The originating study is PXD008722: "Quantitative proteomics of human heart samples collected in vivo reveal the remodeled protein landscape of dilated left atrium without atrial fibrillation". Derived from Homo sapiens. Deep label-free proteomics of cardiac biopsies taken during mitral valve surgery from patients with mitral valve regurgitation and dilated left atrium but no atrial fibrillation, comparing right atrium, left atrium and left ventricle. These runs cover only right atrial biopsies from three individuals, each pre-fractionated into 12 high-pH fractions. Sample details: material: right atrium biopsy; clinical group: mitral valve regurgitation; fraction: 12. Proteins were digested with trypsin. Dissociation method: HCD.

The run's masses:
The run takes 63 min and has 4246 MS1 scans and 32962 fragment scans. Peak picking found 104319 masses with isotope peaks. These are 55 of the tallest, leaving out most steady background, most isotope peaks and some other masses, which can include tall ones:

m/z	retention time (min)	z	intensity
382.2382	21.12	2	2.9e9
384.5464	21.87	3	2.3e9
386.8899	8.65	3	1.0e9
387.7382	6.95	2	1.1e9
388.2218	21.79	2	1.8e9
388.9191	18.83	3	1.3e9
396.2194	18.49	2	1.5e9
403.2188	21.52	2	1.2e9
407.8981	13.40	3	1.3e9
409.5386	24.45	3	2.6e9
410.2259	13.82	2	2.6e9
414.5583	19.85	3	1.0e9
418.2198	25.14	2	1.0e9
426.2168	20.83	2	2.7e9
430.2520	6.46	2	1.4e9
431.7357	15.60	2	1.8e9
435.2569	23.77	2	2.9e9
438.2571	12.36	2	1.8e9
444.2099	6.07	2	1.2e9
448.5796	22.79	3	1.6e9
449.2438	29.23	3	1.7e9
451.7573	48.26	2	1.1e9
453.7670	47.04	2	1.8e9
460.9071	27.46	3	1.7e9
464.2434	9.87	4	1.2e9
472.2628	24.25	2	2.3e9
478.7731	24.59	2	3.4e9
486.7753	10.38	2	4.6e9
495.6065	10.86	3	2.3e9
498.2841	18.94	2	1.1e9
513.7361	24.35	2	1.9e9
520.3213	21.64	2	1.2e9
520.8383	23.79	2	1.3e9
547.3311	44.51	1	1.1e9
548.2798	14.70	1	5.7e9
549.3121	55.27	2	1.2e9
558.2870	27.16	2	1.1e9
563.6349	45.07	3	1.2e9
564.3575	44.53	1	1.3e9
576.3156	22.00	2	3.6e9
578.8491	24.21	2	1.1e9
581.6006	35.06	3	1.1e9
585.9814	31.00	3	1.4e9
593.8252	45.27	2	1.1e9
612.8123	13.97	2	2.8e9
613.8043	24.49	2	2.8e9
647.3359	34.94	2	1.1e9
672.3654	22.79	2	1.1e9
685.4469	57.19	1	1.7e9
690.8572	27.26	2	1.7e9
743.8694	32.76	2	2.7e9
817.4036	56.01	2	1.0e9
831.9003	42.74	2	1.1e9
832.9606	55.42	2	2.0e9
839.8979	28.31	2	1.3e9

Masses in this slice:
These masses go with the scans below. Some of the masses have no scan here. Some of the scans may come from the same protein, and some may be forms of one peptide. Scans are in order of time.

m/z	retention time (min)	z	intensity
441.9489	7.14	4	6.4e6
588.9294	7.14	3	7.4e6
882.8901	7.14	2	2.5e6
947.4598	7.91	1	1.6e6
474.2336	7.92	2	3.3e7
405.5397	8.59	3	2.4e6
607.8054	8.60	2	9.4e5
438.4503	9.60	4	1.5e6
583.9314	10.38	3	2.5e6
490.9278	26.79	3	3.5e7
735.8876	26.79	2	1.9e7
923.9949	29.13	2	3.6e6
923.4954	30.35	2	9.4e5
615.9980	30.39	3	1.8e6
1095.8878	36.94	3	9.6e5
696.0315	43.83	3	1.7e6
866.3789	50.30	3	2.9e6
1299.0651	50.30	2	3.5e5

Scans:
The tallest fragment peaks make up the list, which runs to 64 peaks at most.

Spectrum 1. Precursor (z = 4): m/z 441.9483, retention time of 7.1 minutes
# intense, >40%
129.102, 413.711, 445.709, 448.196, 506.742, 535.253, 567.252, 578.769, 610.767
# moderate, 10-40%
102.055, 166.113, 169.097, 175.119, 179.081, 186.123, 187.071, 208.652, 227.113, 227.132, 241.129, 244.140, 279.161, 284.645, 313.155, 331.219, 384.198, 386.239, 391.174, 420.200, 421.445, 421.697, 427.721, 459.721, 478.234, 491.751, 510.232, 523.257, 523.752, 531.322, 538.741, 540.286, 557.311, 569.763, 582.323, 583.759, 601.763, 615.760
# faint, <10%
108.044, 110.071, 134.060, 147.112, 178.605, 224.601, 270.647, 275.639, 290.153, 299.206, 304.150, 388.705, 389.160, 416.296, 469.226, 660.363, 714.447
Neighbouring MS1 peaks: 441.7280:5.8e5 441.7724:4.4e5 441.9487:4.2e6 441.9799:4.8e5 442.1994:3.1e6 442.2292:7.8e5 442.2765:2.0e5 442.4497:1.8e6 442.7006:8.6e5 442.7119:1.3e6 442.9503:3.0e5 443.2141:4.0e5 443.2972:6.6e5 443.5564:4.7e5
Ranking: {"SRM[Oxidation]GPSGGEGM[Oxidation]EPERR": "secure"}
From: LIM and SH3 domain protein 1 (LASP1, Q14847)
Fragment matches: Imm-E 102.06, y2(2+) 166.11, y1 175.12, b4(2+) 224.60, b2-NH3 227.11, b2 244.14, y4-NH3(2+) 270.65, y4(2+) 279.16, y2 331.22, b4-CH4SO 384.20, b3 391.17, y7-CH4SO(2+) 413.71, a4 420.20, y7(2+) 445.71, b4 448.20, y8-CH4SO(2+) 478.23, y9-CH4SO(2+) 506.74, y8(2+) 510.23, y10-CH4SO(2+) 535.25, y9(2+) 538.74, y4-NH3 540.29, y4 557.31, y10(2+) 567.25, y11-CH4SO(2+) 578.77, y11-H2O(2+) 601.76, y11(2+) 610.77

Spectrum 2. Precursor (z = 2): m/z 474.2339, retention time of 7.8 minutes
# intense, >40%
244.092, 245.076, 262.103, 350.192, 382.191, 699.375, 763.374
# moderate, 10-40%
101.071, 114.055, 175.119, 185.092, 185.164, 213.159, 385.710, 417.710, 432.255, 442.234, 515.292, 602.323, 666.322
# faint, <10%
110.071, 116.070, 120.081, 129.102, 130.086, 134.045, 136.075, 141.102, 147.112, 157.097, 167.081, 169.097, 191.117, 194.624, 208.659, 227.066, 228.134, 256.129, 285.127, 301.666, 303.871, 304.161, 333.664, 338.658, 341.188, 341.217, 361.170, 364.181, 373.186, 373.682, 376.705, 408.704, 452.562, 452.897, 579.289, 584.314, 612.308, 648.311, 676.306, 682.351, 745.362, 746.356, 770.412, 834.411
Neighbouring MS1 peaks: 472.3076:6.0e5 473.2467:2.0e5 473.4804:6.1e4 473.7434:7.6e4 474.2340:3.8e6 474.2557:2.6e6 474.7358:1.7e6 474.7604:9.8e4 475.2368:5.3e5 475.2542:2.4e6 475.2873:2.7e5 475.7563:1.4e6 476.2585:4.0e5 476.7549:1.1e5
Ranking: {"[Acetyl]-AAPSM[Oxidation]KER": "secure"}
From: Cytochrome c oxidase assembly factor 6 homolog (COA6, Q5JTJ3)
Fragment matches: b1 114.06, a2 157.10, b2-H2O 167.08, y1 175.12, b2 185.09, int. APS 256.13, y5-CH4SO(2+) 301.67, y2 304.16, y5(2+) 333.66, y6-CH4SO(2+) 350.19, y6-H2O(2+) 373.19, y6-NH3(2+) 373.68, y6(2+) 382.19, y7-CH4SO(2+) 385.71, y7-H2O(2+) 408.70, y7(2+) 417.71, y3 432.26, precursor-CH4SO(2+) 442.23, y4-CH4SO 515.29, y4 579.29, y5-CH4SO 602.32, y5-H2O 648.31, y5 666.32, y6-CH4SO 699.38, y6-H2O 745.36, y6 763.37, y7-CH4SO 770.41, y7 834.41

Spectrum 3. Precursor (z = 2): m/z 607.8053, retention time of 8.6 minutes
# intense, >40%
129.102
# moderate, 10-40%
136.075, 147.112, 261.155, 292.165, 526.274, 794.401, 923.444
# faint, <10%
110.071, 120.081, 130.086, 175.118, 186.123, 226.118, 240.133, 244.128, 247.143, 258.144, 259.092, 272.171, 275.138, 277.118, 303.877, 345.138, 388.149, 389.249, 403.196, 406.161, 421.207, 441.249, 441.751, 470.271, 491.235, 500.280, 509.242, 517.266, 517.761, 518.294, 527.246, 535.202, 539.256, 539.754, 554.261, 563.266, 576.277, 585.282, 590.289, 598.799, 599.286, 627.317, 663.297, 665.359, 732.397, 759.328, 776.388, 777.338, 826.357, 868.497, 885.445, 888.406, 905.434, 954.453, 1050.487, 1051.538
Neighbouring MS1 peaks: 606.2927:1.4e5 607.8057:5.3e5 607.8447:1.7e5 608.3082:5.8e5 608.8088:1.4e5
Ranking: {"YKEEFEKNK": "secure"}
From: LIM and SH3 domain protein 1 (LASP1, Q14847)
Fragment matches: Imm-F 120.08, y1-H2O 129.10, y1-NH3 130.09, Imm-Y 136.08, y1 147.11, int. KE-H2O 240.13, y2-NH3 244.13, int. KE 258.14, int. EE 259.09, y2 261.16, b2-NH3 275.14, int. EF 277.12, b2 292.17, int. EEF-H2O 388.15, y3 389.25, b3-H2O 403.20, int. EEF 406.16, b3 421.21, y4-H2O 500.28, y8-H2O(2+) 517.27, y8-NH3(2+) 517.76, y4 518.29, y8(2+) 526.27, int. EEFE 535.20, precursor-H2O(2+) 598.80, precursor-NH3(2+) 599.29, y5 665.36, y6-H2O 776.39, y6 794.40, b6 826.36, y7-H2O 905.43, y7 923.44, b7 954.45, b8-H2O 1050.49, y8 1051.54

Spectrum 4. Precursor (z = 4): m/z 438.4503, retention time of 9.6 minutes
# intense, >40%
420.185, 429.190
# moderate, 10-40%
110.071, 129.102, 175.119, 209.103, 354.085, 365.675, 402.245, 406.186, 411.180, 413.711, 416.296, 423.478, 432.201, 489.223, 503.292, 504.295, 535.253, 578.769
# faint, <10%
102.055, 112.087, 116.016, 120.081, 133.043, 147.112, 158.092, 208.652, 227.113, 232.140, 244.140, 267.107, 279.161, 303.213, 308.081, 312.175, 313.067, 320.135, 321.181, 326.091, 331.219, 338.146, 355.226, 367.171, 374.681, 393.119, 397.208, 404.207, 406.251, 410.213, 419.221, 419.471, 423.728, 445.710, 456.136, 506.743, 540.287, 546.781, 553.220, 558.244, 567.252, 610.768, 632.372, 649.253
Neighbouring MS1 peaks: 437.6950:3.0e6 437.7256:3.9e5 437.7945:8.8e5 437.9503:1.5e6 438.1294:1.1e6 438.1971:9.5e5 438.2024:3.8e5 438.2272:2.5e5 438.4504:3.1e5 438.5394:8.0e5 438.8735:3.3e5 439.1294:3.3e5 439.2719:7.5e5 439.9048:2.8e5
Ranking: {"SRMGPSGGEGM[Oxidation]EPERR as its M+2 isotope": "secure"}
From: LIM and SH3 domain protein 1 (LASP1, Q14847)
Fragment matches: Imm-E 102.06, Imm-R-NH3 112.09, y1-NH3 158.09, y1 175.12, b2-NH3 227.11, b2 244.14, y4(2+) 279.16, y2 331.22, a4 404.21, y7-CH4SO(2+) 413.71, b4 432.20, y7(2+) 445.71, y10-CH4SO(2+) 535.25, y4-NH3 540.29, y10-H2O(2+) 558.24, y10(2+) 567.25, y11-CH4SO(2+) 578.77, y11(2+) 610.77

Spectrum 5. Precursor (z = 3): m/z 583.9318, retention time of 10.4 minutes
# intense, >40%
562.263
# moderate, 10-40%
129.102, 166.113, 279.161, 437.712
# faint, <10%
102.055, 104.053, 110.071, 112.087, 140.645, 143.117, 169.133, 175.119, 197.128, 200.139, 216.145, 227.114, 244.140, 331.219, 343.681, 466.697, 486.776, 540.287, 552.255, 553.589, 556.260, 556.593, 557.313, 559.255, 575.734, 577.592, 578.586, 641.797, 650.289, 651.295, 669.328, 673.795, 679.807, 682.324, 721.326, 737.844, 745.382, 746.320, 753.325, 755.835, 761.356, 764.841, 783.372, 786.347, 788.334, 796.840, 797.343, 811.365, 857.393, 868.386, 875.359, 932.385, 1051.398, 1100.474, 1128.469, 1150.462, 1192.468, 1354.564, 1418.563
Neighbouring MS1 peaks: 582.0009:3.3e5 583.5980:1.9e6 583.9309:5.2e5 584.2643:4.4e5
Ranking: {"SRM[Oxidation]GPSGGEGMEPERR as its M+1 isotope": "secure"}
From: LIM and SH3 domain protein 1 (LASP1, Q14847)
Fragment matches: Imm-E 102.06, Imm-M 104.05, Imm-R-NH3 112.09, y2(2+) 166.11, y1 175.12, a2 216.15, b2-NH3 227.11, b2 244.14, y4(2+) 279.16, y2 331.22, y5(2+) 343.68, y7(2+) 437.71, b10(2+) 466.70, y4-NH3 540.29, y4 557.31, y10(2+) 559.26, precursor-CH4SO(3+) 562.26, precursor-H2O(3+) 577.59, y12(2+) 651.30, y5-NH3 669.33, y13(2+) 679.81, b8-CH4SO 682.32, y14-CH4SO(2+) 721.33, b8 746.32, y14(2+) 753.33, b9-CH4SO 811.37, y7-NH3 857.39, b10-CH4SO 868.39, b9 875.36, b10 932.39, y10-NH3 1100.47, b12-CH4SO 1128.47, b12 1192.47, b14-CH4SO 1354.56, b14 1418.56

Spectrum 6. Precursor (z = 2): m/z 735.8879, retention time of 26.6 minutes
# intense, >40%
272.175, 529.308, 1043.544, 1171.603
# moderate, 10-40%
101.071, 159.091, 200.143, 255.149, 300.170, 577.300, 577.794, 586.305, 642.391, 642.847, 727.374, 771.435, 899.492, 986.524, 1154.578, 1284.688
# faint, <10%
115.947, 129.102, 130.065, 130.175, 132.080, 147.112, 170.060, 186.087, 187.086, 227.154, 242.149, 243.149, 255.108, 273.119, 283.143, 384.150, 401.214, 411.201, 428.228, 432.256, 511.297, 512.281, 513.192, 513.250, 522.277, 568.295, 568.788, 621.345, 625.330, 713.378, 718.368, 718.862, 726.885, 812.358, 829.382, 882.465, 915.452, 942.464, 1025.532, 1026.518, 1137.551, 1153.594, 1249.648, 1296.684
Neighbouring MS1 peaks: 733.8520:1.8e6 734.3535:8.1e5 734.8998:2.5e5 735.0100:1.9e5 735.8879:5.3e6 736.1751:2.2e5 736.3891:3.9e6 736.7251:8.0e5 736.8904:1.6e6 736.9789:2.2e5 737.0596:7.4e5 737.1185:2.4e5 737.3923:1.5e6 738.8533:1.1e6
Ranking: {"WLQGSQELPREK": "secure"}
From: Immunoglobulin heavy constant alpha 1 (IGHA1, P01876) (or a close relative)
Fragment matches: Imm-Q 101.07, y1-H2O 129.10, y1 147.11, Imm-W 159.09, int. QG 186.09, int. LQ 242.15, int. QGS-H2O 255.11, a2 272.18, int. QGS 273.12, b2 300.17, b3-NH3 411.20, b3 428.23, y3 432.26, y4-H2O 511.30, y4-NH3 512.28, y9(2+) 522.28, y4 529.31, y10-H2O(2+) 577.30, y10-NH3(2+) 577.79, y10(2+) 586.31, y5 642.39, y11(2+) 642.85, precursor-H2O(2+) 726.89, precursor-NH3(2+) 727.37, y6 771.44, b7-NH3 812.36, b7 829.38, y7-NH3 882.47, y7 899.49, b8 942.46, y8 986.52, y9-H2O 1025.53, y9-NH3 1026.52, y9 1043.54, y10-H2O 1153.59, y10-NH3 1154.58, y10 1171.60, y11 1284.69

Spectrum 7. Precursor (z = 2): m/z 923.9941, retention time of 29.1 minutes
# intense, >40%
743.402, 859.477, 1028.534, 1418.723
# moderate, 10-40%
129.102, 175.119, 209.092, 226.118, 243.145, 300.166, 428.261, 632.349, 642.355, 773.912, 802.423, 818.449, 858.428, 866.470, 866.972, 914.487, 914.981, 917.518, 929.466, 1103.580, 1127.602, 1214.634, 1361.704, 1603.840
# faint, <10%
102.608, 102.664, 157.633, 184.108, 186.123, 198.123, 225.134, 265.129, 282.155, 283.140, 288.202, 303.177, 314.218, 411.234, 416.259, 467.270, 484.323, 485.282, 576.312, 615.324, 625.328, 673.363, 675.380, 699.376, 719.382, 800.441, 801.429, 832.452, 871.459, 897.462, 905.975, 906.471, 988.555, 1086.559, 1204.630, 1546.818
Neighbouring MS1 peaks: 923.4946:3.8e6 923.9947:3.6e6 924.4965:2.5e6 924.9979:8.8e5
Ranking: {"NKGKGFSVVADTPELQR as its M+1 isotope": "secure"}
From: LIM and SH3 domain protein 1 (LASP1, Q14847)
Fragment matches: y1 175.12, int. KG 186.12, b2-H2O 225.13, b2-NH3 226.12, b2 243.15, b3-H2O 282.16, b3-NH3 283.14, b3 300.17, y2 303.18, int. KGK 314.22, b4-NH3 411.23, y3 416.26, b4 428.26, b5-H2O 467.27, b5 485.28, b6-NH3 615.32, y5-NH3 625.33, b6 632.35, y5 642.36, b7 719.38, y6 743.40, y14(2+) 773.91, b8-H2O 800.44, b8-NH3 801.43, y15(2+) 802.42, b8 818.45, y7 858.43, y16(2+) 866.47, y16(2+)+i 866.97, precursor-H2O(2+) 914.49, precursor-NH3(2+) 914.98, b9 917.52, y8 929.47, b10 988.56, y9 1028.53, b11-NH3 1086.56, b11 1103.58, y10 1127.60, b12 1204.63, y11 1214.63, y12 1361.70, y13 1418.72, y14 1546.82, y15 1603.84

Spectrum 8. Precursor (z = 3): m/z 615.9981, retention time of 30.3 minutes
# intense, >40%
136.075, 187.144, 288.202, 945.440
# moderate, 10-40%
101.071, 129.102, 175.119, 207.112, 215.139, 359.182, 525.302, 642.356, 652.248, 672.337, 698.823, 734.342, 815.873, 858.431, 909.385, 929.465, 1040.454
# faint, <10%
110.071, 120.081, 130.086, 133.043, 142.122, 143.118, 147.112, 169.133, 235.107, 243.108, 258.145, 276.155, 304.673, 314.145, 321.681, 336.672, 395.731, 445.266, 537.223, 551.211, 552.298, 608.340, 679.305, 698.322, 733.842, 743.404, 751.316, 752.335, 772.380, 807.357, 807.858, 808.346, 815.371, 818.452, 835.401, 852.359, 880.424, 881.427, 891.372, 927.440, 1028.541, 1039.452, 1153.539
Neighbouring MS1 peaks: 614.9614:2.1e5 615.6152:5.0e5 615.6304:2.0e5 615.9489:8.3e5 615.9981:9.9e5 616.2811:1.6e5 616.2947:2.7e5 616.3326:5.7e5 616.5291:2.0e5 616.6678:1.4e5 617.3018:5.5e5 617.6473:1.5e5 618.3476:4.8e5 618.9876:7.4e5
Ranking: {"NKGKGFSVVADTPELQR": "probable"}
From: LIM and SH3 domain protein 1 (LASP1, Q14847)
Fragment matches: Imm-Q 101.07, Imm-F 120.08, y1 175.12, y5(2+) 321.68, b11(2+) 552.30, y5 642.36, y6 743.40, b8 818.45, y7 858.43, y8 929.47, y9 1028.54

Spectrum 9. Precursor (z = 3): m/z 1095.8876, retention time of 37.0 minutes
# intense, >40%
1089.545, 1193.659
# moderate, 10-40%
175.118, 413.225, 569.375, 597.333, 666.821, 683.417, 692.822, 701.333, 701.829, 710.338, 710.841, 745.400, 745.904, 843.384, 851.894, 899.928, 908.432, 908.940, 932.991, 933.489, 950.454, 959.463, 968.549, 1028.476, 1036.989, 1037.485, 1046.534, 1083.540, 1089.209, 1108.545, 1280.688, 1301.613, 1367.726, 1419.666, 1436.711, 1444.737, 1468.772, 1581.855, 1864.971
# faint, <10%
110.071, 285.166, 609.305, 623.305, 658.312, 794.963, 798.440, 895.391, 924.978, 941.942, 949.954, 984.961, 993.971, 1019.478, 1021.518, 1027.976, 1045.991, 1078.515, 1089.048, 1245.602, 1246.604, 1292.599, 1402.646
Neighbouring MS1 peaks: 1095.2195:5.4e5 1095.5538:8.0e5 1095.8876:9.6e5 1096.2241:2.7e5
Ranking: {"QRQPPGTQQSHSSPGEITSSPQGLDNPALLR as its M+2 isotope": "secure"}
From: Protein DDI1 homolog 2 (DDI2, Q5TDH0)
Fragment matches: Imm-H 110.07, y1 175.12, b2 285.17, b3 413.23, y5 569.38, y11(2+) 597.33, b11(2+) 623.31, b12-NH3(2+) 658.31, b12(2+) 666.82, y6 683.42, b13-H2O(2+) 701.33, b13-NH3(2+) 701.83, b13(2+) 710.34, b13(2+)+i 710.84, y7 798.44, b16-NH3(2+) 843.38, b16(2+) 851.89, b17-NH3(2+) 899.93, b17(2+) 908.43, b17(2+)+i 908.94, y18(2+) 932.99, y18(2+)+i 933.49, b18-H2O(2+) 949.95, b18-NH3(2+) 950.45, y9 968.55, b19-NH3(2+) 993.97, b9 1021.52, b20-H2O(2+) 1036.99, b20-NH3(2+) 1037.49, b20(2+) 1045.99, precursor-H2O(3+) 1089.21, precursor-NH3(3+) 1089.55, b10 1108.55, y11 1193.66, b11 1245.60, b11+i 1246.60, y12 1280.69, b25-NH3(2+) 1292.60, y13 1367.73, b13-NH3 1402.65, b13 1419.67, y14 1468.77, y15 1581.86, y18 1864.97

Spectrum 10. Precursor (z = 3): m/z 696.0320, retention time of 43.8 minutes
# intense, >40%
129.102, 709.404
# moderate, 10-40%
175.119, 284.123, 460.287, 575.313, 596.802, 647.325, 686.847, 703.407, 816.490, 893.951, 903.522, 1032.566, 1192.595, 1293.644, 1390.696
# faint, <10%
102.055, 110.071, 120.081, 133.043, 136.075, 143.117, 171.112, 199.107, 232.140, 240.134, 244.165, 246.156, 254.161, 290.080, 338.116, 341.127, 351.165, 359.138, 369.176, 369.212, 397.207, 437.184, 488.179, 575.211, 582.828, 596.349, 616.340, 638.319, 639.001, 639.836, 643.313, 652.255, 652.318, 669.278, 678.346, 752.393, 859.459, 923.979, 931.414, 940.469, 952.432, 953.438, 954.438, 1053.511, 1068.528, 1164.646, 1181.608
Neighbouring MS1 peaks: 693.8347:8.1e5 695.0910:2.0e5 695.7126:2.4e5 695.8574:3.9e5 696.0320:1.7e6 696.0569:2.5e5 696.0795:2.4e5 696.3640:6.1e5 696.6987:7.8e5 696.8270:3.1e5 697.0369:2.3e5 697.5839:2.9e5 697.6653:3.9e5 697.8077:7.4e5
Ranking: {"[Gln->pyro-Glu]-QKENADPRPPVQFPNLPR": "probable"}
From: Protein DDI1 homolog 2 (DDI2, Q5TDH0)
Fragment matches: Imm-E 102.06, Imm-F 120.08, y1 175.12, b2 240.13, y2-H2O 254.16, int. ADP 284.12, b3-H2O 351.17, b3 369.18, y10(2+) 582.83, y5 596.35, b6-NH3 652.26, b6 669.28, y12(2+) 709.40, y15(2+) 859.46, y16(2+) 923.98, y10 1164.65

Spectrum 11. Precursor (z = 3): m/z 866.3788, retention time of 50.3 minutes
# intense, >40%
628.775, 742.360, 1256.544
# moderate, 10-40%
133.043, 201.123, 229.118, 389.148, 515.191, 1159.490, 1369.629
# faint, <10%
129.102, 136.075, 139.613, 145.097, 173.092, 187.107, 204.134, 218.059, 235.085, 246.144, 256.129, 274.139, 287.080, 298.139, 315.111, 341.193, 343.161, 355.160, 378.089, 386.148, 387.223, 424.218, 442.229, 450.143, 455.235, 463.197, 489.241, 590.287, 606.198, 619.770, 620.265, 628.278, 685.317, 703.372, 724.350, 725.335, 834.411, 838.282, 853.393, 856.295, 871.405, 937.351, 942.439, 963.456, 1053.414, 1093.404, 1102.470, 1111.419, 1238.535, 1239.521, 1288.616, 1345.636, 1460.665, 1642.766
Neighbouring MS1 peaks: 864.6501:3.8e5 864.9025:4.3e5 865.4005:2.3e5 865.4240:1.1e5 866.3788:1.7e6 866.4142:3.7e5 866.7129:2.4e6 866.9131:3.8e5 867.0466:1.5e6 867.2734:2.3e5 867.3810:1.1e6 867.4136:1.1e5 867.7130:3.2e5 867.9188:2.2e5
Ranking: {"DLC[Carbamidomethyl]GC[Carbamidomethyl]YSVSSVLPGC[Carbamidomethyl]AEPW[Trp->Kynurenin]NHGK": "probable"}
From: Immunoglobulin heavy constant alpha 1 (IGHA1, P01876)
Fragment matches: y1-H2O 129.10, Imm-C(cam) 133.04, Imm-Y 136.08, y2-NH3 187.11, a2 201.12, y2 204.13, int. C[Carbamidomethyl]G 218.06, b2 229.12, int. SVS-H2O 256.13, int. SVS 274.14, int. AEP 298.14, int. PGC[Carbamidomethyl] 315.11, y3 341.19, int. C[Carbamidomethyl]GC[Carbamidomethyl] 378.09, int. PGC[Carbamidomethyl]A 386.15, int. SSVL 387.22, b3 389.15, y4 455.24, int. PGC[Carbamidomethyl]AE 515.19, b5 606.20, y11-H2O(2+) 619.77, y11-NH3(2+) 620.27, y5-NH3 628.28, y11(2+) 628.78, y12(2+) 685.32, y6-NH3 725.34, y6 742.36, b7-H2O 838.28, y7-H2O 853.39, b7 856.30, y7 871.41, b8-H2O 937.35, y8 942.44, y9 1102.47, b10-H2O 1111.42, y10 1159.49, y11-H2O 1238.54, y11-NH3 1239.52, y11 1256.54, y12 1369.63, y15 1642.77

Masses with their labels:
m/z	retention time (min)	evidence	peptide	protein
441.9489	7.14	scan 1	SRM[Oxidation]GPSGGEGM[Oxidation]EPERR	LASP1
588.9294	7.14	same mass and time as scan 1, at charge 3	SRM[Oxidation]GPSGGEGM[Oxidation]EPERR	LASP1
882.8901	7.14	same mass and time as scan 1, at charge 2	SRM[Oxidation]GPSGGEGM[Oxidation]EPERR	LASP1
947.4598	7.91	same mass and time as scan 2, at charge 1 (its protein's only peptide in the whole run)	[Acetyl]-AAPSM[Oxidation]KER	COA6 (rests on one peptide)
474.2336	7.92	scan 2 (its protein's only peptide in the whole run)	[Acetyl]-AAPSM[Oxidation]KER	COA6 (rests on one peptide)
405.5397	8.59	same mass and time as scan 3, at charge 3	YKEEFEKNK	LASP1
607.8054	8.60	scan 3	YKEEFEKNK	LASP1
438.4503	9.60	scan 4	SRMGPSGGEGM[Oxidation]EPERR as its M+2 isotope	LASP1
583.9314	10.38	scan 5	SRM[Oxidation]GPSGGEGMEPERR as its M+1 isotope	LASP1
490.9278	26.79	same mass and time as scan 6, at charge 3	WLQGSQELPREK	IGHA1 (or a close relative)
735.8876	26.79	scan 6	WLQGSQELPREK	IGHA1 (or a close relative)
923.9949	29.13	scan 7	NKGKGFSVVADTPELQR as its M+1 isotope	LASP1
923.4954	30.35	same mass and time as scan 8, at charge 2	NKGKGFSVVADTPELQR	LASP1
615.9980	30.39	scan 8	NKGKGFSVVADTPELQR	LASP1
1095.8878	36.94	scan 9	QRQPPGTQQSHSSPGEITSSPQGLDNPALLR as its M+2 isotope	DDI2
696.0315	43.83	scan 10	[Gln->pyro-Glu]-QKENADPRPPVQFPNLPR	DDI2
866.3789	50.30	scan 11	DLC[Carbamidomethyl]GC[Carbamidomethyl]YSVSSVLPGC[Carbamidomethyl]AEPW[Trp->Kynurenin]NHGK	IGHA1
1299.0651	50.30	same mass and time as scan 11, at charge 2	DLC[Carbamidomethyl]GC[Carbamidomethyl]YSVSSVLPGC[Carbamidomethyl]AEPW[Trp->Kynurenin]NHGK	IGHA1

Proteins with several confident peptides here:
- Scans 1, 3, 4, 5, 7 and 8: 3 peptides of LIM and SH3 domain protein 1 (LASP1, Q14847). These scans cover residues 86-109 and 129-144 of its 261 residues.
- Scans 6 and 11: 2 peptides of Immunoglobulin heavy constant alpha 1 (IGHA1, P01876). These scans cover residues 178-200 and 264-275 of its 398 residues. 1 of the peptides could also come from a close relative.
- Scans 9 and 10: 2 peptides of Protein DDI1 homolog 2 (DDI2, Q5TDH0). These scans cover residues 76-93 and 109-139 of its 399 residues.